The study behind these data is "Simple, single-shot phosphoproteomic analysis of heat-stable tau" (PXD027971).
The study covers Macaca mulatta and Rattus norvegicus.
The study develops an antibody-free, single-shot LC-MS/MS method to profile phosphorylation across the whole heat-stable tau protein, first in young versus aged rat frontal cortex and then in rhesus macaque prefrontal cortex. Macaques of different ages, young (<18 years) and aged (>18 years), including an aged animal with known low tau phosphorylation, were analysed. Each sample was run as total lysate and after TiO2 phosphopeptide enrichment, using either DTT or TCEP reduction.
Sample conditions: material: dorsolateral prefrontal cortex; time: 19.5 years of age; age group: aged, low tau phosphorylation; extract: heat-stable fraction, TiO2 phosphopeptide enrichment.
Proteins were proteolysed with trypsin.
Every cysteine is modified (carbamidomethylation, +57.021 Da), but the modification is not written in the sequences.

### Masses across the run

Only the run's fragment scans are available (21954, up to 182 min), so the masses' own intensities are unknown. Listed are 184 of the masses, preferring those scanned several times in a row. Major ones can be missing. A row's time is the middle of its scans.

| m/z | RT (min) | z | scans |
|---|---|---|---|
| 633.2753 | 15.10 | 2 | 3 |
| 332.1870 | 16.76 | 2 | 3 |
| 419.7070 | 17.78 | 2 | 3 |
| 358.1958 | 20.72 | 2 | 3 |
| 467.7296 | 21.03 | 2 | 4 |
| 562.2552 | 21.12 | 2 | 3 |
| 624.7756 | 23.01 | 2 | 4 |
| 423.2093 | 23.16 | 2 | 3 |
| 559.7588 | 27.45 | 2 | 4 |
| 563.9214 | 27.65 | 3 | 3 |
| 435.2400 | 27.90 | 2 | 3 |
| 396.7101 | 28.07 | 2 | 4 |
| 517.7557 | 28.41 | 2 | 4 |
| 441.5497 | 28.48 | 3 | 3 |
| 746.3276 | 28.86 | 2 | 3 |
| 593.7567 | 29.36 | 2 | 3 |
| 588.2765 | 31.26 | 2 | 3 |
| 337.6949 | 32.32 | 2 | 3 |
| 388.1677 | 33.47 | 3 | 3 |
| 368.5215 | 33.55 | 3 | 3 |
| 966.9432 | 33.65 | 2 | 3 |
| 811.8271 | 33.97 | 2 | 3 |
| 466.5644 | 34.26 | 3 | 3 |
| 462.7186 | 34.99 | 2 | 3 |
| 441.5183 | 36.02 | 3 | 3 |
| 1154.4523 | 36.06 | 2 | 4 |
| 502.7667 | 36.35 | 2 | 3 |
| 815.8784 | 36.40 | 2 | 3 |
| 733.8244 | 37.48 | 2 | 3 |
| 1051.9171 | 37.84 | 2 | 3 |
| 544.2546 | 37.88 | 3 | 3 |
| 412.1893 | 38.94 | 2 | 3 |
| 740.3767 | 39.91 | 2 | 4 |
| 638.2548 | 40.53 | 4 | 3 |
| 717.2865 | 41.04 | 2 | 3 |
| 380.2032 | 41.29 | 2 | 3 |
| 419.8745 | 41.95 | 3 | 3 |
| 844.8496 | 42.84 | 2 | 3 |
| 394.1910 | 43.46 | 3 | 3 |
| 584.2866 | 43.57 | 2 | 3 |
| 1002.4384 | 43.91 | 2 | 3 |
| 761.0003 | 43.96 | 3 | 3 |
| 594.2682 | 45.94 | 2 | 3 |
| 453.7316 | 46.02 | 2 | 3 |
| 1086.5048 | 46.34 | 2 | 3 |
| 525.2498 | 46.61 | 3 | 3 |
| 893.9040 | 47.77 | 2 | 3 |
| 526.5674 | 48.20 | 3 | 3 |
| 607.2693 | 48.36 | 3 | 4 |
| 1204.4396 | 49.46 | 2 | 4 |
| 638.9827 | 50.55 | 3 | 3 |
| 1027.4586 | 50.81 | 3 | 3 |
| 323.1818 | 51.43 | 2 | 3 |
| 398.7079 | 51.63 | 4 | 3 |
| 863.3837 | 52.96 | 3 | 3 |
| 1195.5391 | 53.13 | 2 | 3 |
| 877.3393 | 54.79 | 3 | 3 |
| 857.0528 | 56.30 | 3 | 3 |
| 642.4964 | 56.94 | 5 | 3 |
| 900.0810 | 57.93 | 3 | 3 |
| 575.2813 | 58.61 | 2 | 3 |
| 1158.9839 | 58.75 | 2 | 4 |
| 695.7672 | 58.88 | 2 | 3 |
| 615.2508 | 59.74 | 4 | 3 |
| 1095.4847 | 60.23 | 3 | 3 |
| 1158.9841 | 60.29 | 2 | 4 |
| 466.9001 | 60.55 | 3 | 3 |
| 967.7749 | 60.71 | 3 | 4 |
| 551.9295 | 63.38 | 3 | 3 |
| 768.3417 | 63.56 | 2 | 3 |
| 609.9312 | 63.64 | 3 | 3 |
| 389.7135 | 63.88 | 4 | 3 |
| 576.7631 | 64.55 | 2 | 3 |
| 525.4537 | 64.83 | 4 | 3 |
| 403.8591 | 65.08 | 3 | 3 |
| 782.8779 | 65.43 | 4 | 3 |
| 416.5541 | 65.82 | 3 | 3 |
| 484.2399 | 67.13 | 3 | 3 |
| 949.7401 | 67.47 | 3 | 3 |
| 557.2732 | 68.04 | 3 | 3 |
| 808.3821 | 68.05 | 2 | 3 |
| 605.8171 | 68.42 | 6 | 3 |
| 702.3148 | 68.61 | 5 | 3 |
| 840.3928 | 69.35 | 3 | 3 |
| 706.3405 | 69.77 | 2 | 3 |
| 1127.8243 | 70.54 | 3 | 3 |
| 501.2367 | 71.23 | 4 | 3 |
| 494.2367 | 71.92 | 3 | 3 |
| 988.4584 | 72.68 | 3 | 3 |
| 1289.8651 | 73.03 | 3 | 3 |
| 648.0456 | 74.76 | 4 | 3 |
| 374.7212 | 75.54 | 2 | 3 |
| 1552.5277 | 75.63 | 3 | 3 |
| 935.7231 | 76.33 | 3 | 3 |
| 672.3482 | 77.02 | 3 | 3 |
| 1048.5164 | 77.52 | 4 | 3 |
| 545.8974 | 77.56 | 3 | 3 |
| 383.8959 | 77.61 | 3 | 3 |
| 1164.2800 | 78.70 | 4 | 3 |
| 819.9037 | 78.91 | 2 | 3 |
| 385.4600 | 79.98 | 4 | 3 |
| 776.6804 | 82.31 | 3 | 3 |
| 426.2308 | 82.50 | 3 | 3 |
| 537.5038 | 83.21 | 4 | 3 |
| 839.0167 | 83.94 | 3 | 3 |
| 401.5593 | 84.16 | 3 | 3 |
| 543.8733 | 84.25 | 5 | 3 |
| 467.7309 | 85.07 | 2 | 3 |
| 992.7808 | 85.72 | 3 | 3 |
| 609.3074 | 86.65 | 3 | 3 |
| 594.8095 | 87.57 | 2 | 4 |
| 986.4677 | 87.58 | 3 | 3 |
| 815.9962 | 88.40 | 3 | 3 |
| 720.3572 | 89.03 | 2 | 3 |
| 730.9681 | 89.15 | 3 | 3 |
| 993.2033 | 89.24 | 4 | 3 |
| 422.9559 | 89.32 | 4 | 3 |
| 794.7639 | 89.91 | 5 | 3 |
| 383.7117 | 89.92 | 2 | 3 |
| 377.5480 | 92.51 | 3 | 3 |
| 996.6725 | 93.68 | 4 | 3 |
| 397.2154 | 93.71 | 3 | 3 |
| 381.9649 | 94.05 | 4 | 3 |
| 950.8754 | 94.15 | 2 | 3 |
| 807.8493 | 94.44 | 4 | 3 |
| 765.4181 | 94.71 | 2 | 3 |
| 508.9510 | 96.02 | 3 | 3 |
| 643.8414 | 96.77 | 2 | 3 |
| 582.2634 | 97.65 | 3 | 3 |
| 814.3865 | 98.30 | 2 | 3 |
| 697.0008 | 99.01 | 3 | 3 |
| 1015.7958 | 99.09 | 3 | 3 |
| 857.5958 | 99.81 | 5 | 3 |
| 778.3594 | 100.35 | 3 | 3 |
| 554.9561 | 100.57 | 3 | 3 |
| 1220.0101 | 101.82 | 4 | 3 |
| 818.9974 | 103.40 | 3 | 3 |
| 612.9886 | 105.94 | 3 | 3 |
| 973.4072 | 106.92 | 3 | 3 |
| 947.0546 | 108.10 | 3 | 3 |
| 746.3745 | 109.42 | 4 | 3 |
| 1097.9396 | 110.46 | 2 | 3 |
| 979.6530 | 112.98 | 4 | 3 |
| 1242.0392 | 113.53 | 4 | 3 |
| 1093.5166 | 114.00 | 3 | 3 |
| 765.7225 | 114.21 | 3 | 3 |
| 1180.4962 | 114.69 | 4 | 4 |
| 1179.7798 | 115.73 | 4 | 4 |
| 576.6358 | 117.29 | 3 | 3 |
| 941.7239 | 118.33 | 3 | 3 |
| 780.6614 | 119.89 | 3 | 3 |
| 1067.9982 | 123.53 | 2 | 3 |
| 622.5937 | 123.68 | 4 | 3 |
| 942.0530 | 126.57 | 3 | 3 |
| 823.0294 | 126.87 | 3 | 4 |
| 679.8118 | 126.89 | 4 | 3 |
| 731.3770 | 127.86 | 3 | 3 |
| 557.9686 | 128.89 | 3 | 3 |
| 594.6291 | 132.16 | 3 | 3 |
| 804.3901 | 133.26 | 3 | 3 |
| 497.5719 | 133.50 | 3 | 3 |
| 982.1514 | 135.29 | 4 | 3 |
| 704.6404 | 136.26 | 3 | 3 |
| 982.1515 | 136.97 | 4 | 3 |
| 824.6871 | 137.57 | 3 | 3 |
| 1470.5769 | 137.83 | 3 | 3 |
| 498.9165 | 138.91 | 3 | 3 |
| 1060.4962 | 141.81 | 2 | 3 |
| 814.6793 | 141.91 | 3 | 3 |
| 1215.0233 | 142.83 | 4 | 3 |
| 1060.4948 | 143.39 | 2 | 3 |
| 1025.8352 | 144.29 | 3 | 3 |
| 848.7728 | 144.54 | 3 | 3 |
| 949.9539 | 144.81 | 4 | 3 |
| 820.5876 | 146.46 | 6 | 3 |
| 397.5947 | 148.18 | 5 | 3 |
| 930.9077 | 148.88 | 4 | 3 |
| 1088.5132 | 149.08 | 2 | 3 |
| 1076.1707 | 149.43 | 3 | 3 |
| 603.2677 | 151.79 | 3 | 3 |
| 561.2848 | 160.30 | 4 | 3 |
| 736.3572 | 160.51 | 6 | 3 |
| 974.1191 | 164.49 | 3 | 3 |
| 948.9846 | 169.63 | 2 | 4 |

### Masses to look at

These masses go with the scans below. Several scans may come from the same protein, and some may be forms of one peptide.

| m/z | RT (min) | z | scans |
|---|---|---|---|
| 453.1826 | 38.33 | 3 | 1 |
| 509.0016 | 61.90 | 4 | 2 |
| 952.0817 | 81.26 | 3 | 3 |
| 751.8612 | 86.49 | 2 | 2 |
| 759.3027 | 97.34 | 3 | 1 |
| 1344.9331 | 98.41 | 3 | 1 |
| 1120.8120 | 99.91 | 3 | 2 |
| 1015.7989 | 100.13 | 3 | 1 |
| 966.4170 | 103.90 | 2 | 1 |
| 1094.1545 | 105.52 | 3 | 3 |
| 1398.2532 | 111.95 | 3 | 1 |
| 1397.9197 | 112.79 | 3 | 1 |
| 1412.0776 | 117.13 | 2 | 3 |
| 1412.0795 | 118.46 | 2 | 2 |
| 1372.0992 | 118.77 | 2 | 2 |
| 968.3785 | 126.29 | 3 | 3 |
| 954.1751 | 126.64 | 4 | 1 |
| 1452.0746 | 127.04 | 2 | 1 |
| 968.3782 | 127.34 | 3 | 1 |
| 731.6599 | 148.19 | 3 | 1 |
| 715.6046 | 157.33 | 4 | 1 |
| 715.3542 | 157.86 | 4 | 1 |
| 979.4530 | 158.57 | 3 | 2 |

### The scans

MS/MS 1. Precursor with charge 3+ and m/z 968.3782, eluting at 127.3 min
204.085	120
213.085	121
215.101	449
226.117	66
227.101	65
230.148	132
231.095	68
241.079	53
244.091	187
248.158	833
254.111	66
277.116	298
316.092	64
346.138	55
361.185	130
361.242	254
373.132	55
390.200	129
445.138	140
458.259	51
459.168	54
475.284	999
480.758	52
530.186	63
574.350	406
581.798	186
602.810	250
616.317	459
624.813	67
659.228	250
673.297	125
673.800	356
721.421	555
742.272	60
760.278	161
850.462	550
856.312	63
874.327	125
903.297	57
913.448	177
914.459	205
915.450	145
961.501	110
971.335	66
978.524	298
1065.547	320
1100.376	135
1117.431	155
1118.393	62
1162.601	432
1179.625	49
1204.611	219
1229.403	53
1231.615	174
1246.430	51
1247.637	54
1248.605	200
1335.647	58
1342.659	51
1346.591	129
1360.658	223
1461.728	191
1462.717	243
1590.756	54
Proposed peptide: DVMS[Phospho]DETNNEETES[Phospho]PSQEFVNITK (confidence 80%); DVMSDET[Phospho]NNEETES[Phospho]PSQEFVNITK (confidence 15%)
The peaks do not settle the modification site.
Source protein: Microtubule-associated protein 1B (EGK_16567, G7MU92)
Ion assignments, assuming the first: y4 (475.28) | y2 (248.16) | y6 (721.42) | y7 (850.46) | y11-H3PO4^2 (616.32) | b2 (215.10) | y10 (1162.60) | y5 (574.35) | y9 (1065.55) | y8 (978.52) | internal EF (277.12) | y3 (361.24) | b6-H3PO4 (659.23) | y12-H3PO4 (1360.66) | internal NE (244.09) | y10^2 (581.80) | y11-H3PO4 (1231.62) | b7-H3PO4 (760.28) | y2-H2O (230.15) | internal FVN (361.19) | b8-H3PO4 (874.33) | internal ET-H2O (213.09) | y8-NH3 (961.50) | internal ET (231.10) | b5-H3PO4 (530.19) | b3 (346.14) | internal NEE (373.13) | y14-H3PO4 (1590.76) | y8-H2O^2 (480.76) | y4-NH3 (458.26) | b11-H3PO4 (1246.43)

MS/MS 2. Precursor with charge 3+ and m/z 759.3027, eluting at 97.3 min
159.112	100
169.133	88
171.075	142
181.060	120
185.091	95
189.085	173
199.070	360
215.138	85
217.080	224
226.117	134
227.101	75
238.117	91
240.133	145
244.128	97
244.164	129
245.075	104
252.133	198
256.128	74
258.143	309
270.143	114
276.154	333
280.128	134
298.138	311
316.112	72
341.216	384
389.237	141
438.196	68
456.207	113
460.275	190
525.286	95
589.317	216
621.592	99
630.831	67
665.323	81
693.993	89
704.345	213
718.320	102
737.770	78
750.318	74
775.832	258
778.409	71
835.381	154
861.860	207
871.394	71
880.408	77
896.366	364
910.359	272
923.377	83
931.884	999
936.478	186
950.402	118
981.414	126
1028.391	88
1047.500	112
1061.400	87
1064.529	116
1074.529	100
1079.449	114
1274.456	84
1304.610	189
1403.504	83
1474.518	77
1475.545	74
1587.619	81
Proposed peptide: ESVAS[Phospho]GDDRAEEDMDEALEK (confidence 50%); ESVAS[Phospho]GDDRAEEDMDEAIEK (confidence 50%)
Leucine and isoleucine cannot be told apart here.
Source protein: Microtubule-associated protein 1B (EGK_16567, G7MU92)
Ion assignments, assuming the first: y17-H3PO4^2 (931.88) | y16-H3PO4^2 (896.37) | b2-H2O (199.07) | y2 (276.15) | b3-H2O (298.14) | y2-H2O (258.14) | y13^2 (775.83) | b2 (217.08) | y5 (589.32) | y6 (704.35) | y15^2 (861.86) | y4 (460.28) | a2 (189.09) | y7 (835.38) | y3 (389.24) | y18-H3PO4^2 (981.41) | y8 (950.40) | y9 (1079.45) | b5-H3PO4 (456.21) | internal ED (245.08) | y12^2 (718.32) | internal DEA (316.11)

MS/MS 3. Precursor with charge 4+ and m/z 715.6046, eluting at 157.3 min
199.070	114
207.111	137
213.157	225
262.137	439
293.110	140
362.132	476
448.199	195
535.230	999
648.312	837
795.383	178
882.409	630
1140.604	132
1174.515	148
Proposed peptide: VLSPLRS[Phospho]PPLIGSESAYESFLSADDK at M+1 (confidence 50%); VLS[Phospho]PLRSPPLIGSESAYESFLSADDK at M+1 (confidence 35%)
The peaks do not settle the modification site.
Source protein: Microtubule-associated protein 1B (EGK_16567, G7MU92)
Ion assignments, assuming the first: y5 (535.23) | y6 (648.31) | y8 (882.41) | y2 (262.14) | b2 (213.16) | y4 (448.20) | y7 (795.38) | y10 (1174.52) | internal YE (293.11) | b10 (1140.60)

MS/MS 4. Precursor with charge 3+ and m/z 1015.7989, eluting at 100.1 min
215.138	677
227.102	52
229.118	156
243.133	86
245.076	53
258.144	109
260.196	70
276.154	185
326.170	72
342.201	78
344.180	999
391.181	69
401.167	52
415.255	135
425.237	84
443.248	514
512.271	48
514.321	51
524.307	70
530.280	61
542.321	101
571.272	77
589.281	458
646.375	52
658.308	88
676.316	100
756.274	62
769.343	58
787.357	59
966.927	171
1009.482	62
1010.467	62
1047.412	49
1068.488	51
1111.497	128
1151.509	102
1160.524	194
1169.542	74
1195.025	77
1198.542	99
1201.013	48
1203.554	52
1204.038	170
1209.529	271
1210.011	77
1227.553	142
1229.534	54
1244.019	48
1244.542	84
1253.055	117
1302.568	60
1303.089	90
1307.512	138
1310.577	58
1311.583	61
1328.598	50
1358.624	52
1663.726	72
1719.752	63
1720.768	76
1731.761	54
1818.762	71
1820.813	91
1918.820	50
Proposed peptide: TLEVVSPSQSVTGSAGHTPYYQS[Phospho]PTDEK (confidence 90%)
Source protein: Microtubule-associated protein 1B (EGK_16567, G7MU92)
Ion assignments: b3 (344.18) | b2 (215.14) | b4 (443.25) | y5 (589.28) | y10-H3PO4 (1209.53) | y2 (276.15) | internal EV (229.12) | y10 (1307.51) | a4 (415.26) | y21-H3PO4^2 (1111.50) | y2-H2O (258.14) | b5 (542.32) | y17-H3PO4 (1820.81) | y6-H3PO4 (658.31) | internal LE (243.13) | b4-H2O (425.24) | internal LEV (342.20) | y5-H2O (571.27) | y16-H3PO4 iso1 (1720.77) | b3-H2O (326.17) | b5-H2O (524.31) | y3 (391.18) | y16-H3PO4 (1719.75) | y6 (756.27) | y11-H3PO4 iso1 (1311.58) | y11-H3PO4 (1310.58) | internal DE (245.08) | y23-H3PO4^2 (1203.55) | a5 (514.32) | y23-NH3^2 (1244.02)

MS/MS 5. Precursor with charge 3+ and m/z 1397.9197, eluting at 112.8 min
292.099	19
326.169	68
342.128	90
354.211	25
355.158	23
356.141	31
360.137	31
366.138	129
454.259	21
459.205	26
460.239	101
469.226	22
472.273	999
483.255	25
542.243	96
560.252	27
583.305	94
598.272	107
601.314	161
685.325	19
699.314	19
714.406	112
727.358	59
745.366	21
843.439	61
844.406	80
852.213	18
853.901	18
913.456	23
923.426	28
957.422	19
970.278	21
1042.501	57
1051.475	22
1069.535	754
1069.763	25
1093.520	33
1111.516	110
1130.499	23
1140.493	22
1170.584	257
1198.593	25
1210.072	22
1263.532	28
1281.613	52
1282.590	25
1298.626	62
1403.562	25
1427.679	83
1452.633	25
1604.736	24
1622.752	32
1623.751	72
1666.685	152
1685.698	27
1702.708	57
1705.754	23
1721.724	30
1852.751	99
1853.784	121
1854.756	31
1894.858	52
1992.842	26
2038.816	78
Proposed peptide: ETEVTKGPAES[Phospho]PDEGITTT[Phospho]EGEGECEQTPEELEPVEK (confidence 35%); ETEVTKGPAES[Phospho]PDEGITT[Phospho]TEGEGECEQTPEELEPVEK (confidence 30%); ETEVTKGPAES[Phospho]PDEGIT[Phospho]TTEGEGECEQTPEELEPVEK (confidence 25%)
The peaks do not settle the modification site.
Source protein: Microtubule-associated protein 1B (EGK_16567, G7MU92)
Ion assignments, assuming the first: y4 (472.27) | y9 (1069.54) | y10 (1170.58) | y5 (601.31) | b11-H3PO4 (1111.52) | internal PEELE (598.27) | b5-H2O (542.24) | y5-H2O (583.31) | b3-H2O (342.13) | y12 (1427.68) | internal EPV (326.17) | y11 (1298.63) | y7 (843.44) | b7-H2O (727.36) | b10 (1042.50) | b16-H2O (1702.71) | y11-NH3 (1281.61) | b16-H3PO4 (1622.75) | internal PEE (356.14) | b3 (360.14) | b5 (560.25) | b4 (459.21) | b13-H2O (1403.56) | b14-H3PO4 (1452.63) | internal KGPA (354.21) | internal GPAE (355.16) | b9 (913.46) | internal PEEL (469.23) | y4-H2O (454.26) | b7 (745.37)

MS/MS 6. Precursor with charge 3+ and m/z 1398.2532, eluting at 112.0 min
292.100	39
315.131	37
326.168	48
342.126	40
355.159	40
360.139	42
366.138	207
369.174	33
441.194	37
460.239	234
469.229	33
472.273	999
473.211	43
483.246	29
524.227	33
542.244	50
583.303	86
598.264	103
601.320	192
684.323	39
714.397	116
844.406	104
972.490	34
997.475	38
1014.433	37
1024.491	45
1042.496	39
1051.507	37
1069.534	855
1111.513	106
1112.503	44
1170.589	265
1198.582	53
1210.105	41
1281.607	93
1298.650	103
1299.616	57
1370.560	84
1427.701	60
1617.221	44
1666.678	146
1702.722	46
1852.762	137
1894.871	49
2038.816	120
Proposed peptide: ETEVTKGPAES[Phospho]PDEGITTT[Phospho]EGEGECEQTPEELEPVEK at M+1 (confidence 30%); ETEVTKGPAES[Phospho]PDEGITT[Phospho]TEGEGECEQTPEELEPVEK at M+1 (confidence 25%); ETEVTKGPAES[Phospho]PDEGIT[Phospho]TTEGEGECEQTPEELEPVEK at M+1 (confidence 20%); another sequence or form (confidence 25%)
The peaks do not settle the modification site.
Source protein: Microtubule-associated protein 1B (EGK_16567, G7MU92), if the peptide is right
Ion assignments, assuming the first: y4 (472.27) | y9 (1069.53) | y10 (1170.59) | y5 (601.32) | y29-H2O^2 (1666.68) | y6 (714.40) | b11-H3PO4 (1111.51) | y11 (1298.65) | y11-NH3 (1281.61) | y5-H2O (583.30) | y12 (1427.70) | b5-H2O (542.24) | internal EPV (326.17) | b16-H2O (1702.72) | b10-H2O (1024.49) | b3 (360.14) | b3-H2O (342.13) | internal GPAE (355.16) | b10 (1042.50) | b4-H2O (441.19) | y8 (972.49) | internal PEEL (469.23)

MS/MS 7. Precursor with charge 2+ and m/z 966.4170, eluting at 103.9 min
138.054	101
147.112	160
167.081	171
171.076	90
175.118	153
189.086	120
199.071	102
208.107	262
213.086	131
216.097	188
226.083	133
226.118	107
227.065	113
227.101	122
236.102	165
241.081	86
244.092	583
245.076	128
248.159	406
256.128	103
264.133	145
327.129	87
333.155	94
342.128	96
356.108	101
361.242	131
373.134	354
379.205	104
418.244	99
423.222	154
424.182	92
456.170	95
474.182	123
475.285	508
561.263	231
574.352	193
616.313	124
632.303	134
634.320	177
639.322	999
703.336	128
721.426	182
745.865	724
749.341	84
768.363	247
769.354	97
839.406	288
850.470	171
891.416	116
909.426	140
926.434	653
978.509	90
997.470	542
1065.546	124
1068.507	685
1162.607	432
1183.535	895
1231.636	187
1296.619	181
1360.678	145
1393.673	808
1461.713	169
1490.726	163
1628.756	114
Proposed peptide: NEETES[Phospho]PSQEFVNITK (confidence 99%)
Source protein: Microtubule-associated protein 1B (EGK_16567, G7MU92)
Ion assignments: b2 (244.09) | y4 (475.29) | y10 (1162.61) | y2 (248.16) | b3 (373.13) | y5 (574.35) | a2 (216.10) | y11-H3PO4 (1231.64) | y6 (721.43) | y7 (850.47) | y13-H3PO4 (1461.71) | y1 (147.11) | y12-H3PO4 (1360.68) | b2-H2O (226.08) | y3 (361.24) | y11-H3PO4^2 (616.31) | y9 (1065.55) | b4 (474.18) | b2-NH3 (227.07) | b3-NH3 (356.11) | b4-H2O (456.17) | y8 (978.51)

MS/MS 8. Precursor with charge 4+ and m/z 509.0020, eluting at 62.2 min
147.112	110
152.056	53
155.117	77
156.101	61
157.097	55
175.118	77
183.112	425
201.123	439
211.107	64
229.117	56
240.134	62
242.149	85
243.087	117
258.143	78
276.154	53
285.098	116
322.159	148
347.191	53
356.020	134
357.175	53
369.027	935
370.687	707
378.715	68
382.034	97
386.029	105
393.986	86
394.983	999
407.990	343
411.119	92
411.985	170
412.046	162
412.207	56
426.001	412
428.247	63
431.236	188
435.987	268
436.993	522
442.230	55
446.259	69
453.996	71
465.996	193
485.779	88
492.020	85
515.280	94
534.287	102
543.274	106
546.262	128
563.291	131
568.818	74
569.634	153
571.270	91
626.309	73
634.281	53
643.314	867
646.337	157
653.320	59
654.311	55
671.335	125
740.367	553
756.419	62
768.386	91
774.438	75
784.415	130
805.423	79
Proposed peptide: EVPSKEEPS[Phospho]PVKAEVAEK (confidence 85%); another sequence or form (confidence 15%)
Source protein: Microtubule-associated protein 1B (EGK_16567, G7MU92)
Ion assignments: a2 (201.12) | y6 (646.34) | y1 (147.11) | y9^2 (485.78) | y15-H3PO4^2 (805.42) | y2-H2O (258.14) | y7 (774.44) | y11-H3PO4^2 (568.82) | y4 (446.26) | y7-H2O^2 (378.72) | b2-H2O (211.11) | y4-H2O (428.25) | y7-H2O (756.42) | y11^3 (412.21) | b2 (229.12) | y3 (347.19) | y2 (276.15)

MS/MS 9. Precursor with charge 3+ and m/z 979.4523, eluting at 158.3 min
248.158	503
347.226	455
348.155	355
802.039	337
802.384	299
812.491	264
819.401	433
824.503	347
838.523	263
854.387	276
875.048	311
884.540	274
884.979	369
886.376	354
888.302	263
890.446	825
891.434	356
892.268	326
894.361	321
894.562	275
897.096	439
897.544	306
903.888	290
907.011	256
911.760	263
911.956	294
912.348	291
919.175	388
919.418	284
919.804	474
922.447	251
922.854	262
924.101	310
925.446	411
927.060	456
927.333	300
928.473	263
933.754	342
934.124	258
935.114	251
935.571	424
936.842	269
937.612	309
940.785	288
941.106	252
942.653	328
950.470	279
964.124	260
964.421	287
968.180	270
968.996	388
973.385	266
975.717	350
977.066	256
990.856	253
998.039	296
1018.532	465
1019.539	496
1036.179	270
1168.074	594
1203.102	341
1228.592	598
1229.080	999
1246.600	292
Proposed peptide: SLM[Oxidation]SS[Phospho]PEDLTKDFEELKAEEVDVTK (confidence 70%); SLM[Oxidation]S[Phospho]SPEDLTKDFEELKAEEVDVTK (confidence 15%); S[Phospho]LM[Oxidation]SSPEDLTKDFEELKAEEVDVTK (confidence 5%)
The peaks do not settle the modification site.
Source protein: Microtubule-associated protein 1B (EGK_16567, G7MU92)
Ion assignments, assuming the first: y8 (890.45) | y20^2 (1168.07) | y2 (248.16) | y9 iso1 (1019.54) | y9 (1018.53) | y3 (347.23) | y7 (819.40) | b3 (348.16)

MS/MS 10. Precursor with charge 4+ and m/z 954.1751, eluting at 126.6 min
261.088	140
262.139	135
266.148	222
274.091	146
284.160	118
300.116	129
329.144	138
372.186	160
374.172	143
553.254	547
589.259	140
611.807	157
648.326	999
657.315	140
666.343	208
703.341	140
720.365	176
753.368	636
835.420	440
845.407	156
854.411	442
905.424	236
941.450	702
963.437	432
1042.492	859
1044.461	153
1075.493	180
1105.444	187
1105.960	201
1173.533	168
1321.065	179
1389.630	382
Proposed peptide: GAESPFEEKSEKQSSPDQVS[Phospho]PVSEMTSTSLYQDK at M+1 (confidence 30%); GAESPFEEKSEKQSS[Phospho]PDQVSPVSEMTSTSLYQDK at M+1 (confidence 30%); GAESPFEEKSEKQS[Phospho]SPDQVSPVSEMTSTSLYQDK at M+1 (confidence 10%); GAESPFEEKS[Phospho]EKQSSPDQVSPVSEMTSTSLYQDK at M+1 (confidence 5%); another sequence or form (confidence 25%)
The peaks do not settle the modification site.
Source protein: Microtubule-associated protein 1B (EGK_16567, G7MU92), if the peptide is right
Ion assignments, assuming the first: y5-H2O (648.33) | y9 (1042.49) | y8 (941.45) | y6 (753.37) | y4 (553.25) | y7 (854.41) | y12 (1389.63) | internal PVS-H2O (266.15) | y5 (666.34) | b20-NH3^2 (1105.96) | b20-H2O^2 (1105.44) | y28^3 (1075.49) | y10 (1173.53) | y3-H2O (372.19) | b10-H2O (1044.46) | b6 (589.26) | internal EM (261.09) | y2 (262.14) | internal SPD (300.12) | internal PVS (284.16)

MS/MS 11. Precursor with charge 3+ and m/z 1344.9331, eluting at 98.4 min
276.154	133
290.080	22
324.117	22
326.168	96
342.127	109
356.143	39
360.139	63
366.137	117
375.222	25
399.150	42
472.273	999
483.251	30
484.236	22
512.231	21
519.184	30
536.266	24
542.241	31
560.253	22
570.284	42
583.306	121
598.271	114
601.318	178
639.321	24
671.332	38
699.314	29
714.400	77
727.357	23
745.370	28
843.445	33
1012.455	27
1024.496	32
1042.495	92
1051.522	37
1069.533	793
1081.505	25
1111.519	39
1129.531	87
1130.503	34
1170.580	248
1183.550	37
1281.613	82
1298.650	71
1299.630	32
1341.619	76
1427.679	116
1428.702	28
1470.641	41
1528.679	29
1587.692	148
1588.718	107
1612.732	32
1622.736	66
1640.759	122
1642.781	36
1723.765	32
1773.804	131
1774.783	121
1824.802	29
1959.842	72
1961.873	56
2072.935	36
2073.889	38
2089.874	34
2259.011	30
Proposed peptide: ETEVTKGPAESPDEGITTTEGEGECEQTPEELEPVEK at M+1 (confidence 90%)
Source protein: Microtubule-associated protein 1B (EGK_16567, G7MU92)
Ion assignments: y4 (472.27) | y9 (1069.53) | y10 (1170.58) | y5 (601.32) | y13 (1587.69) | y2 (276.15) | y15 (1773.80) | b16 (1640.76) | y5-H2O (583.31) | y12 (1427.68) | internal PEELE (598.27) | b3-H2O (342.13) | internal EPV (326.17) | b10 (1042.50) | b11 (1129.53) | y11-NH3 (1281.61) | y6 (714.40) | b13 (1341.62) | y17 (1959.84) | y11 (1298.65) | b16-H2O (1622.74) | b3 (360.14) | internal PDEG (399.15) | b14 (1470.64) | b11-H2O (1111.52) | internal PEE (356.14) | b6-NH3 (671.33) | y9-H2O (1051.52) | b20 (2072.94) | y7 (843.45) | b10-H2O (1024.50) | b5-H2O (542.24) | internal CEQT (519.18) | b22 (2259.01) | b7 (745.37) | y3 (375.22) | b7-H2O (727.36) | internal EC (290.08) | b5 (560.25) | internal PDEGI (512.23)

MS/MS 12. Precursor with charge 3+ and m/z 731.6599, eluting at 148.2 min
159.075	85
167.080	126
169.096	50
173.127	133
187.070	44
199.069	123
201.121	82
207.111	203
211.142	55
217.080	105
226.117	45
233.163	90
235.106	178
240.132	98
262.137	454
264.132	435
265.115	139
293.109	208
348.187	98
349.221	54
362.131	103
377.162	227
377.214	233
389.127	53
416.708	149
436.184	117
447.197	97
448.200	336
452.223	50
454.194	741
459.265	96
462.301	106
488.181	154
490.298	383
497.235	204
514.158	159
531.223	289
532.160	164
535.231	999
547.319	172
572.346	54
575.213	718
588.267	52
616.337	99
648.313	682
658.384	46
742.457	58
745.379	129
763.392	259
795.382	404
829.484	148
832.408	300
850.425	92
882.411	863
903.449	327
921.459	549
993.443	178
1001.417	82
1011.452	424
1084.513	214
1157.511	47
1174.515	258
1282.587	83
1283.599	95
Proposed peptide: S[Phospho]PPLIGSESAYESFLSADDK (confidence 99%)
Source protein: Microtubule-associated protein 1B (EGK_16567, G7MU92)
Ion assignments: y5 (535.23) | y8 (882.41) | y6 (648.31) | b10-H3PO4 (921.46) | y2 (262.14) | b3-H3PO4 (264.13) | y9 (1011.45) | y7 (795.38) | b5-H3PO4 (490.30) | y4 (448.20) | b8-H3PO4 (763.39) | y10 (1174.52) | b4-H3PO4 (377.21) | y3 (377.16) | b11-H3PO4 (1084.51) | internal YE (293.11) | internal AY-CO (207.11) | y9-H2O (993.44) | internal AY (235.11) | b6-H3PO4 (547.32) | internal YE-CO (265.12) | internal LS-CO (173.13) | b2-H3PO4 (167.08) | internal SE-H2O (199.07) | internal SE (217.08) | internal SFL (348.19) | b9-H3PO4 (850.43) | internal SA (159.08) | internal LS (201.12) | b10-H2O (1001.42) | internal PL (211.14) | internal SADD (389.13) | b5 (588.27) | internal AD (187.07)

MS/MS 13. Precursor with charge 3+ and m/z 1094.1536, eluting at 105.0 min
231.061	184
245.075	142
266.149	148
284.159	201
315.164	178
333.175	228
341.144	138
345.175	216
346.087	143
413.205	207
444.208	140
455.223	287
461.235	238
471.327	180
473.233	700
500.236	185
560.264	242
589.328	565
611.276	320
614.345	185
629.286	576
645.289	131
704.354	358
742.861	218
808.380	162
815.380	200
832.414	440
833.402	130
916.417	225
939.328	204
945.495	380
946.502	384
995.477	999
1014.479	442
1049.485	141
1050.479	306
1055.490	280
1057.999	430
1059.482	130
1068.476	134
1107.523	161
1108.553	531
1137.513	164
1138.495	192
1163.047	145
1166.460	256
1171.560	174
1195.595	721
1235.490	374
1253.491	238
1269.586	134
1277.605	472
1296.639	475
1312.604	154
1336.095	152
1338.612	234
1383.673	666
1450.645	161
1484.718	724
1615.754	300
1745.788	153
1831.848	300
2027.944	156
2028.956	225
Proposed peptide: SEKQSS[Phospho]PDQVSPVSEMTSTSLYQDKQEGK (confidence 98%)
Source protein: Microtubule-associated protein 1B (EGK_16567, G7MU92)
Ion assignments: y8 (995.48) | y13 (1484.72) | y10 (1195.60) | b4 (473.23) | y12 (1383.67) | b6-H3PO4 (629.29) | y5 (589.33) | y9 (1108.55) | y11 (1296.64) | y23^2 (1277.61) | y18^2 (1014.48) | y7 (832.41) | y19^2 (1058.00) | b11-H2O (1235.49) | y6 (704.35) | y16 (1831.85) | y14 (1615.75) | b4-H2O (455.22) | b10 (1166.46) | b5 (560.26) | y4 (461.24) | b11 (1253.49) | y3 (333.18) | y16^2 (916.42) | y18 iso1 (2028.96) | y13^2 (742.86) | b3 (345.18) | internal VSP (284.16) | y7-NH3 (815.38) | y3-H2O (315.16) | y21^2 (1171.56) | y14^2 (808.38) | y20^2 (1107.52) | y18 (2027.94) | internal VSP-H2O (266.15) | y21-NH3^2 (1163.05) | y19-NH3^2 (1049.49) | y4-NH3 (444.21) | internal PDQ (341.14) | internal PVSEMT (645.29)

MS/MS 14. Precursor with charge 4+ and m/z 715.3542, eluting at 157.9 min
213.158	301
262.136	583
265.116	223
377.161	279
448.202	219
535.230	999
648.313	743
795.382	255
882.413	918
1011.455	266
Proposed peptide: VLSPLRS[Phospho]PPLIGSESAYESFLSADDK (confidence 45%); VLS[Phospho]PLRSPPLIGSESAYESFLSADDK (confidence 35%); VLSPLRSPPLIGSES[Phospho]AYESFLSADDK (confidence 5%); VLSPLRSPPLIGS[Phospho]ESAYESFLSADDK (confidence 5%)
The peaks do not settle the modification site.
Source protein: Microtubule-associated protein 1B (EGK_16567, G7MU92)
Ion assignments, assuming the first: y5 (535.23) | y8 (882.41) | y6 (648.31) | y2 (262.14) | b2 (213.16) | y3 (377.16) | y9 (1011.46) | y7 (795.38) | y4 (448.20)

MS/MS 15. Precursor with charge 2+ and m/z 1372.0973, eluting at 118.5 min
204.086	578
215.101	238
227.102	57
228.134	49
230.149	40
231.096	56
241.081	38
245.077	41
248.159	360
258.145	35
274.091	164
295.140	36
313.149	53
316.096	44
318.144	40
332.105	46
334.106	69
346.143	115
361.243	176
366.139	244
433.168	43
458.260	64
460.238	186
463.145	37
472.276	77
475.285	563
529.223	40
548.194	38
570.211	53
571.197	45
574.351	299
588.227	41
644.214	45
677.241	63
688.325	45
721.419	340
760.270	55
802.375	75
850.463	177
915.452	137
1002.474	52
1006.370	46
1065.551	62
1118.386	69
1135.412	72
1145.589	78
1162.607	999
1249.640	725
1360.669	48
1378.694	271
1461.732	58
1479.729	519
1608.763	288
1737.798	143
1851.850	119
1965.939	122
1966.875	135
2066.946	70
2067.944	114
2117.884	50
Compared with scan 7, this peptide measures about 811.36 Da heavier. The peaks in common include that scan's y2, y3, y4, y5, y6, y7, y9 and y10.
Proposed peptide: DVMSDETNNEETESPSQEFVNITK (confidence 99%)
Source protein: Microtubule-associated protein 1B (EGK_16567, G7MU92)
Ion assignments: y10 (1162.61) | y11 (1249.64) | y4 (475.29) | y13 (1479.73) | y2 (248.16) | y6 (721.42) | y5 (574.35) | y14 (1608.76) | y12 (1378.69) | b2 (215.10) | y7 (850.46) | y3 (361.24) | y15 (1737.80) | y16 (1851.85) | b3 (346.14) | y18 iso1 (2067.94) | y10-NH3 (1145.59) | b10 (1135.41) | y18 (2066.95) | b10-NH3 (1118.39) | internal MSD (334.11) | y4-NH3 (458.26) | b6 (677.24) | y9 (1065.55) | y13-H2O (1461.73) | internal ET (231.10) | b7-H2O (760.27) | internal PSQ (313.15) | internal NI (228.13) | y12-H2O (1360.67) | b9 (1006.37) | internal SDE (332.11) | internal PSQEFV (688.33) | internal MSD-H2O (316.10) | b4 (433.17) | internal DE (245.08) | a3 (318.14) | y2-H2O (230.15) | b5 (548.19) | internal MSDE (463.15) | internal PSQ-H2O (295.14)

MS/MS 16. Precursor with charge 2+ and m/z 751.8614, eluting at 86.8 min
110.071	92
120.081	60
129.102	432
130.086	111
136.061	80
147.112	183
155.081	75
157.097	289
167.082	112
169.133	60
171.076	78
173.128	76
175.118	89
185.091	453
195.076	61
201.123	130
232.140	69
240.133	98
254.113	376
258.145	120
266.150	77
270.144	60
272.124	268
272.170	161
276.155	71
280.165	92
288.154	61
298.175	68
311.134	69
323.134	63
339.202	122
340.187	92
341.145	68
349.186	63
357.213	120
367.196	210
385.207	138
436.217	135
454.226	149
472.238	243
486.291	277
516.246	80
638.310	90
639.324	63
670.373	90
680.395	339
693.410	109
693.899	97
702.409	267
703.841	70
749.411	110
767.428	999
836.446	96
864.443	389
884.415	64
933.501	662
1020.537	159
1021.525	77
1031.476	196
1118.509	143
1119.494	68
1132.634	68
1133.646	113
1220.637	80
Proposed peptide: SPSLSPS[Phospho]PPSPIEK (confidence 50%); SPSLSPS[Phospho]PPSPLEK (confidence 50%)
Leucine and isoleucine cannot be told apart here.
Source protein: Microtubule-associated protein 1B (EGK_16567, G7MU92)
Ion assignments, assuming the first: y7 (767.43) | y9-H3PO4 (933.50) | b2 (185.09) | y1-H2O (129.10) | b3-H2O (254.11) | a2 (157.10) | y4 (486.29) | b3 (272.12) | b5 (472.24) | b4-H2O (367.20) | y9 (1031.48) | y1 (147.11) | y10-H3PO4 (1020.54) | b5-H2O (454.23) | y10 (1118.51) | b4 (385.21) | internal SL (201.12) | y2-H2O (258.15) | a4 (357.21) | b2-H2O (167.08) | y1-NH3 (130.09) | y7-H2O (749.41) | y8-H3PO4 (836.45) | internal PSL-H2O (280.17) | internal PIE (340.19) | b7-H3PO4 (638.31) | y6 (670.37) | y9^2 (516.25) | internal SL-CO (173.13) | y2 (276.16) | internal PSL (298.18) | internal SLS (288.15) | internal SLS-H2O (270.14)

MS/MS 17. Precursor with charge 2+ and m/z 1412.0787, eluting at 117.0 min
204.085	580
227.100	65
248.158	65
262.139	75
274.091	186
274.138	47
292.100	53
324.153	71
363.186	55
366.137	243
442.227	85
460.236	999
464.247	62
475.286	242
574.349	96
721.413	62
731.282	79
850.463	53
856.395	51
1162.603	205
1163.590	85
Compared with scan 15, the neutral mass is about 79.96 Da heavier. The peaks in common include that scan's y2, y4, y5, y6, y7 and y10.
Proposed peptide: DVMSDETNNEETES[Phospho]PSQEFVNITK (confidence 70%); DVMS[Phospho]DETNNEETESPSQEFVNITK (confidence 10%); DVMSDETNNEET[Phospho]ESPSQEFVNITK (confidence 5%); another sequence or form (confidence 15%)
The peaks do not settle the modification site.
Source protein: Microtubule-associated protein 1B (EGK_16567, G7MU92)
Ion assignments, assuming the first: y4 (475.29) | y10 (1162.60) | y5 (574.35) | y2 (248.16) | y6 (721.41) | y7 (850.46)

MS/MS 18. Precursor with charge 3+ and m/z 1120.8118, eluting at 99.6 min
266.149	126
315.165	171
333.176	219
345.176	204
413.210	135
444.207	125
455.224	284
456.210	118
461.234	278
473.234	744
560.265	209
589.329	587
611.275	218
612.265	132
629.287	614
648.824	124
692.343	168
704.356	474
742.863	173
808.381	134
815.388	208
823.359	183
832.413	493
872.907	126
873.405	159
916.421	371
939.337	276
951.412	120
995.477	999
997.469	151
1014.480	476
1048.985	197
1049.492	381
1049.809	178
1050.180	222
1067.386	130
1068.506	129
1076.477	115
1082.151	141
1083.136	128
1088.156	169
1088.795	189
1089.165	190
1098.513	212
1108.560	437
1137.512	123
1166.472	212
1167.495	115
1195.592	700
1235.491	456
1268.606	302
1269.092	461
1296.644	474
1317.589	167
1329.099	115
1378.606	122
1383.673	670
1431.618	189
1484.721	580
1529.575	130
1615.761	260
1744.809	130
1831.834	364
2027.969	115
Against scan 13, the neutral mass is about 79.97 Da heavier. Recurring here: that scan's y13, y13^2, y14, y14^2, y16, y16^2, y18 and y18^2. Shifted by that mass, divided by the ion's charge: that scan's y23^2 to 1317.59.
Proposed peptide: SEKQSS[Phospho]PDQVS[Phospho]PVSEMTSTSLYQDKQEGK (confidence 98%)
Source protein: Microtubule-associated protein 1B (EGK_16567, G7MU92)
Ion assignments: y8 (995.48) | b4 (473.23) | y10 (1195.59) | y12 (1383.67) | b6-H3PO4 (629.29) | y5 (589.33) | y13 (1484.72) | y7 (832.41) | y18^2 (1014.48) | y6 (704.36) | y11 (1296.64) | b11-H3PO4 (1235.49) | y9 (1108.56) | y19-H3PO4^2 iso1 (1049.49) | y16^2 (916.42) | y16 (1831.83) | y23-H3PO4^2 (1268.61) | b4-H2O (455.22) | y4 (461.23) | b8 (939.34) | y14 (1615.76) | y3 (333.18) | b10 (1166.47) | b5 (560.27) | y7-NH3 (815.39) | b3 (345.18) | y19-H3PO4^2 (1048.99) | b13-H3PO4 (1431.62) | y13^2 (742.86) | y3-H2O (315.17) | precursor-H3PO4^3 (1088.16) | y12^2 (692.34) | y23^2 (1317.59) | y15^2 iso1 (873.41) | y14^2 (808.38) | b13 (1529.58) | y15 (1744.81) | y15^2 (872.91) | y4-NH3 (444.21) | y11^2 (648.82) | b4-NH3 (456.21) | y18 (2027.97)

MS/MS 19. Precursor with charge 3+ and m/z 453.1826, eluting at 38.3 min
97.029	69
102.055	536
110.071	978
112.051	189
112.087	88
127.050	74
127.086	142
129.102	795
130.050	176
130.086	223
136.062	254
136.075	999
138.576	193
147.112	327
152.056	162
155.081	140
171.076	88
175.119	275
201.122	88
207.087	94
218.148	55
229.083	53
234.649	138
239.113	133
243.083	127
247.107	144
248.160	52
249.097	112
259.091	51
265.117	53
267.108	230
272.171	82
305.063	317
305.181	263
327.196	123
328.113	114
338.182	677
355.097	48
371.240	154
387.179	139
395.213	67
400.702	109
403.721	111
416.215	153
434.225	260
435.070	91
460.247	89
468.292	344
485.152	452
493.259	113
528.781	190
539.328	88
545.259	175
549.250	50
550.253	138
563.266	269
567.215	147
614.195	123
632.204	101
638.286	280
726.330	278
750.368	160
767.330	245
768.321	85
Proposed peptide: HS[Phospho]PTEYEESAK (confidence 99%)
Source protein: Microtubule-associated protein 1B (EGK_16567, G7MU92)
Ion assignments: immonium Y (136.08) | immonium H (110.07) | y1-H2O (129.10) | immonium E (102.06) | b4-H2O (485.15) | y1 (147.11) | b2 (305.06) | y6 (726.33) | y5 (563.27) | y3 (305.18) | y4 (434.23) | y1-NH3 (130.09) | y5-H2O (545.26) | y4-H2O (416.22) | b4-H2O^2 (243.08) | b5-H2O (614.20) | b5 (632.20) | b2-H3PO4 (207.09) | y2-NH3 (201.12) | y2 (218.15) | internal EE (259.09)

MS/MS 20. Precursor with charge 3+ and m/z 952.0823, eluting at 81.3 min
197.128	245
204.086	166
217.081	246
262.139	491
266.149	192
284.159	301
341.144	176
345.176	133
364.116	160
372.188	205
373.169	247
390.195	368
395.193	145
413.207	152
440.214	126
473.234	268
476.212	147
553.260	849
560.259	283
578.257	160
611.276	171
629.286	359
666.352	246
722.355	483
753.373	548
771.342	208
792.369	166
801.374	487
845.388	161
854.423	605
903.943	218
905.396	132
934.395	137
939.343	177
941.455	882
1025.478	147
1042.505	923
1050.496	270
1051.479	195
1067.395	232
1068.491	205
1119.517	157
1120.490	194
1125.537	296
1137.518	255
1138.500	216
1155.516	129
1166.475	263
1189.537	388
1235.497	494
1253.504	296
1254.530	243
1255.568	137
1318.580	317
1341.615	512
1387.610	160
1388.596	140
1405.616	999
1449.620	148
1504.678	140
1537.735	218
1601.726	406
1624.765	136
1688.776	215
Against scan 13, the neutral mass is about 426.21 Da lighter. The peaks in common include scan 13's b3, b4, b5, b10 and b11. Moved by the same mass, divided by the ion's charge: scan 13's y14 to 1189.54 (y10 here), y16 to 1405.62 (y12 here), y18 to 1601.73 (y14 here), y18^2 to 801.37 (y14^2 here).
Proposed peptide: SEKQSS[Phospho]PDQVSPVSEM[Oxidation]TSTSLYQDK (confidence 90%); SEKQS[Phospho]SPDQVSPVSEM[Oxidation]TSTSLYQDK (confidence 5%)
The peaks do not settle the modification site.
Source protein: Microtubule-associated protein 1B (EGK_16567, G7MU92)
Ion assignments, assuming the first: y12 (1405.62) | y9 (1042.51) | y8 (941.46) | y4 (553.26) | y7 (854.42) | y6 (753.37) | y12-CH4SO (1341.62) | b11-H2O (1235.50) | y2 (262.14) | y14^2 (801.37) | y14 (1601.73) | y10 (1189.54) | y3 (390.20) | b6-H3PO4 (629.29) | y11 (1318.58) | internal VSP (284.16) | b11 (1253.50) | y10-CH4SO (1125.54) | b5 (560.26) | b4 (473.23) | b10 (1166.48) | y3-NH3 (373.17) | b2 (217.08) | y5 (666.35) | internal PV (197.13) | b9 (1067.40) | y14-CH4SO (1537.74) | y15 (1688.78) | y3-H2O (372.19) | b10-H3PO4 (1068.49) | internal VSP-H2O (266.15) | b8 (939.34) | internal PDQ (341.14) | y14-H2O^2 (792.37) | internal SEM[Oxidation] (364.12) | y12-H2O (1387.61) | b13 (1449.62) | y9-NH3 (1025.48) | y12-NH3 (1388.60) | y13 (1504.68) | y15-CH4SO (1624.77) | b3 (345.18) | b11-H3PO4 (1155.52) | internal PDQV (440.21)

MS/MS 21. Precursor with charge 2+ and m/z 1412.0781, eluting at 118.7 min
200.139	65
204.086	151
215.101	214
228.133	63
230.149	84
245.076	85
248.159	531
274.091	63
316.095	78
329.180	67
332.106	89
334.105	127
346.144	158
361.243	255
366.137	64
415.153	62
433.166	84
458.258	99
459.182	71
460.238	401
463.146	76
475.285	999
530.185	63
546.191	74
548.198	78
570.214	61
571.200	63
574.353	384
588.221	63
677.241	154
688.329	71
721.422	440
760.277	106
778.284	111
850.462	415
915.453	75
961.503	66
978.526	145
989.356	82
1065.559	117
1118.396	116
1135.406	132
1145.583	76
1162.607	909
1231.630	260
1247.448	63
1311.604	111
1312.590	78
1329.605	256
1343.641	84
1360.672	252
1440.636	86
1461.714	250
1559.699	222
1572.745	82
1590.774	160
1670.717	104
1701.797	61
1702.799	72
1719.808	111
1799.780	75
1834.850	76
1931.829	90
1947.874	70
Compared with scan 15, the neutral mass is about 79.96 Da heavier. Recurring here: scan 15's y2, y3, y4, y5, y6, y7, y9 and y10. Shifted by that mass: scan 15's y11 to 1329.61, y13 to 1559.70, y16 to 1931.83.
Proposed peptide: DVMSDETNNEETES[Phospho]PSQEFVNITK (confidence 99%)
Source protein: Microtubule-associated protein 1B (EGK_16567, G7MU92)
Ion assignments: y4 (475.29) | y10 (1162.61) | y2 (248.16) | y6 (721.42) | y7 (850.46) | y5 (574.35) | y11-H3PO4 (1231.63) | y11 (1329.61) | y3 (361.24) | y12-H3PO4 (1360.67) | y13-H3PO4 (1461.71) | y13 (1559.70) | b2 (215.10) | y14-H3PO4 (1590.77) | b3 (346.14) | b6 (677.24) | y8 (978.53) | b10 (1135.41) | internal MSD (334.11) | y9 (1065.56) | b10-NH3 (1118.40) | y15-H3PO4 (1719.81) | y11-H2O (1311.60) | b7 (778.28) | b7-H2O (760.28) | y14-H2O (1670.72) | y4-NH3 (458.26) | y16 (1931.83) | internal SDE (332.11) | y12-H2O (1440.64) | internal DE (245.08) | y2-H2O (230.15) | b9-NH3 (989.36) | b5 (548.20) | y11-NH3 (1312.59) | internal MSD-H2O (316.10) | internal MSDE (463.15) | y10-NH3 (1145.58) | y15-H2O (1799.78) | internal PSQEFV (688.33) | internal ETNN (459.18) | y17-H3PO4 (1947.87) | internal NIT (329.18) | y8-NH3 (961.50) | internal NI-CO (200.14) | internal NI (228.13) | b5-H2O (530.19)

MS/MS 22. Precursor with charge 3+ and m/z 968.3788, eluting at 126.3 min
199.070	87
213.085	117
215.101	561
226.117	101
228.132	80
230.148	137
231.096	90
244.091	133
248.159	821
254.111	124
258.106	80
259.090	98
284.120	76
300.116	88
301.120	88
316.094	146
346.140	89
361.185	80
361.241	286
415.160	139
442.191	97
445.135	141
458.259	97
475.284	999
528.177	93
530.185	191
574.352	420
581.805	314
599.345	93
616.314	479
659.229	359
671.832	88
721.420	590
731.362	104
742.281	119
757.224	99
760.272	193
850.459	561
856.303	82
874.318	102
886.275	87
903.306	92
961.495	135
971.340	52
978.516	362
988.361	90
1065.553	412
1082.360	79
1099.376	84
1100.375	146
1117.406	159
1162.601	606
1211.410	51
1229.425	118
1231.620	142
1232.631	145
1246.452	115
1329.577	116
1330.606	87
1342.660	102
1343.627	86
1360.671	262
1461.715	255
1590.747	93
Relative to scan 21, this peptide measures about 79.97 Da heavier. Shared peaks include scan 21's y3, y4, y5, y6, y7, y8, y9 and y10.
Proposed peptide: DVMS[Phospho]DETNNEETES[Phospho]PSQEFVNITK (confidence 90%); DVMSDET[Phospho]NNEETES[Phospho]PSQEFVNITK (confidence 10%)
The peaks do not settle the modification site.
Source protein: Microtubule-associated protein 1B (EGK_16567, G7MU92)
Ion assignments, assuming the first: y4 (475.28) | y2 (248.16) | y10 (1162.60) | y6 (721.42) | y7 (850.46) | b2 (215.10) | y11-H3PO4^2 (616.31) | y5 (574.35) | y9 (1065.55) | y8 (978.52) | b6-H3PO4 (659.23) | y10^2 (581.81) | y3 (361.24) | y12-H3PO4 (1360.67) | y13-H3PO4 (1461.72) | b7-H3PO4 (760.27) | b5-H3PO4 (530.19) | b10-H3PO4 (1117.41) | y11-H3PO4 iso1 (1232.63) | y11-H3PO4 (1231.62) | b4-H3PO4 (415.16) | y2-H2O (230.15) | y8-NH3 (961.50) | internal NE (244.09) | internal ET-H2O (213.09) | b11-H3PO4 (1246.45) | y13-H3PO4^2 (731.36) | b8-H3PO4 (874.32) | internal EE (259.09) | internal PSQE (442.19) | y4-NH3 (458.26) | y14-H3PO4 (1590.75) | internal ET (231.10) | b9-H3PO4 (988.36) | b3 (346.14) | internal QE (258.11) | internal NI (228.13) | internal FVN (361.19)

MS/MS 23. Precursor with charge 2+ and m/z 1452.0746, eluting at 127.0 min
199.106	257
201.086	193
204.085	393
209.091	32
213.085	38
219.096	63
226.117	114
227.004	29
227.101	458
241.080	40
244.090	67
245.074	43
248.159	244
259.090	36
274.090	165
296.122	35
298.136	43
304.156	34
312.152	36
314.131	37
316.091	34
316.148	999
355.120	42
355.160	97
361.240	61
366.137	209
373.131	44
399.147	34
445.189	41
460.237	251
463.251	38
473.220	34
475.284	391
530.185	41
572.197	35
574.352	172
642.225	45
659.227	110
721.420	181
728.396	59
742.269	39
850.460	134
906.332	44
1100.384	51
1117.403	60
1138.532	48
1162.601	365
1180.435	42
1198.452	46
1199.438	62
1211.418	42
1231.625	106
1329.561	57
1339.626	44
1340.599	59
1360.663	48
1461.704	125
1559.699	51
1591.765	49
The same neutral mass as scan 22, at another charge. Shared peaks include scan 22's y2, y3, y4, y5, y6, y7 and y10.
Proposed peptide: DVMS[Phospho]DETNNEETES[Phospho]PSQEFVNITK (confidence 75%); DVMSDET[Phospho]NNEETES[Phospho]PSQEFVNITK (confidence 10%); another sequence or form (confidence 15%)
The peaks do not settle the modification site.
Source protein: Microtubule-associated protein 1B (EGK_16567, G7MU92)
Ion assignments, assuming the first: y4 (475.28) | y10 (1162.60) | y2 (248.16) | y6 (721.42) | y5 (574.35) | y7 (850.46) | y13-H3PO4 (1461.70) | b6-H3PO4 (659.23) | y11-H3PO4 (1231.63) | y3 (361.24) | b10-H3PO4 (1117.40) | y13 (1559.70) | y12-H3PO4 (1360.66) | internal NEE (373.13) | internal NEE-H2O (355.12) | b5-H3PO4 (530.19)

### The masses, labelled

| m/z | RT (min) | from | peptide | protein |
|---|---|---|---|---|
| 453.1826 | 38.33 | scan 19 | HS[Phospho]PTEYEESAK | Microtubule-associated protein 1B (G7MU92) |
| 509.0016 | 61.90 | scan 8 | EVPSKEEPS[Phospho]PVKAEVAEK | Microtubule-associated protein 1B (G7MU92) |
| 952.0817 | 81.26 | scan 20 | SEKQSS[Phospho]PDQVSPVSEM[Oxidation]TSTSLYQDK (site uncertain) | Microtubule-associated protein 1B (G7MU92) |
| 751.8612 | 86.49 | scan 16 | SPSLSPS[Phospho]PPSPIEK (I or L uncertain) | Microtubule-associated protein 1B (G7MU92) |
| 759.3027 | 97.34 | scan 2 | ESVAS[Phospho]GDDRAEEDMDEALEK (I or L uncertain) | Microtubule-associated protein 1B (G7MU92) |
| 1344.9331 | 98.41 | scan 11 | ETEVTKGPAESPDEGITTTEGEGECEQTPEELEPVEK at M+1 | Microtubule-associated protein 1B (G7MU92) |
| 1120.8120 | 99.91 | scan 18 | SEKQSS[Phospho]PDQVS[Phospho]PVSEMTSTSLYQDKQEGK | Microtubule-associated protein 1B (G7MU92) |
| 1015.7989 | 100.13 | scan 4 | TLEVVSPSQSVTGSAGHTPYYQS[Phospho]PTDEK | Microtubule-associated protein 1B (G7MU92) |
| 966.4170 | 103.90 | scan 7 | NEETES[Phospho]PSQEFVNITK | Microtubule-associated protein 1B (G7MU92) |
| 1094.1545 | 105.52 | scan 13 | SEKQSS[Phospho]PDQVSPVSEMTSTSLYQDKQEGK | Microtubule-associated protein 1B (G7MU92) |
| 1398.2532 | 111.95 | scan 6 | ETEVTKGPAES[Phospho]PDEGITTT[Phospho]EGEGECEQTPEELEPVEK at M+1 (only a guess) | Microtubule-associated protein 1B (G7MU92), if the peptide is right |
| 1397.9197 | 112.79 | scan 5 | ETEVTKGPAES[Phospho]PDEGITTT[Phospho]EGEGECEQTPEELEPVEK (site uncertain) | Microtubule-associated protein 1B (G7MU92) |
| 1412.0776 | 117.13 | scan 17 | DVMSDETNNEETES[Phospho]PSQEFVNITK (site uncertain) | Microtubule-associated protein 1B (G7MU92) |
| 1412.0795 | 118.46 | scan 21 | DVMSDETNNEETES[Phospho]PSQEFVNITK | Microtubule-associated protein 1B (G7MU92) |
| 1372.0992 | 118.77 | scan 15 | DVMSDETNNEETESPSQEFVNITK | Microtubule-associated protein 1B (G7MU92) |
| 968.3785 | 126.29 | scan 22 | DVMS[Phospho]DETNNEETES[Phospho]PSQEFVNITK (site uncertain) | Microtubule-associated protein 1B (G7MU92) |
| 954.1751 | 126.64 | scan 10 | GAESPFEEKSEKQSSPDQVS[Phospho]PVSEMTSTSLYQDK at M+1 (only a guess) | Microtubule-associated protein 1B (G7MU92), if the peptide is right |
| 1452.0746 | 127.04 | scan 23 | DVMS[Phospho]DETNNEETES[Phospho]PSQEFVNITK (site uncertain) | Microtubule-associated protein 1B (G7MU92) |
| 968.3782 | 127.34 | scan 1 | DVMS[Phospho]DETNNEETES[Phospho]PSQEFVNITK (site uncertain) | Microtubule-associated protein 1B (G7MU92) |
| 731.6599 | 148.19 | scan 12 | S[Phospho]PPLIGSESAYESFLSADDK | Microtubule-associated protein 1B (G7MU92) |
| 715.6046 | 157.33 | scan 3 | VLSPLRS[Phospho]PPLIGSESAYESFLSADDK at M+1 (site uncertain) | Microtubule-associated protein 1B (G7MU92) |
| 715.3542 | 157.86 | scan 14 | VLSPLRS[Phospho]PPLIGSESAYESFLSADDK (site uncertain) | Microtubule-associated protein 1B (G7MU92) |
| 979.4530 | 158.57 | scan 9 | SLM[Oxidation]SS[Phospho]PEDLTKDFEELKAEEVDVTK (site uncertain) | Microtubule-associated protein 1B (G7MU92) |

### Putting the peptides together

- Scans 1, 2, 3, 4, 5, 7, 8, 9, 11, 12, 13, 14, 15, 16, 17, 18, 19, 20, 21, 22 and 23: 13 peptides of Microtubule-associated protein 1B (EGK_16567, G7MU92). These scans cover residues 606-623, 828-852, 881-917, 969-979, 991-1010, 1141-1164, 1256-1269, 1317-1344, 1394-1419 and 1433-1461 of its 2468 residues. Scans 6 and 10 may belong here too.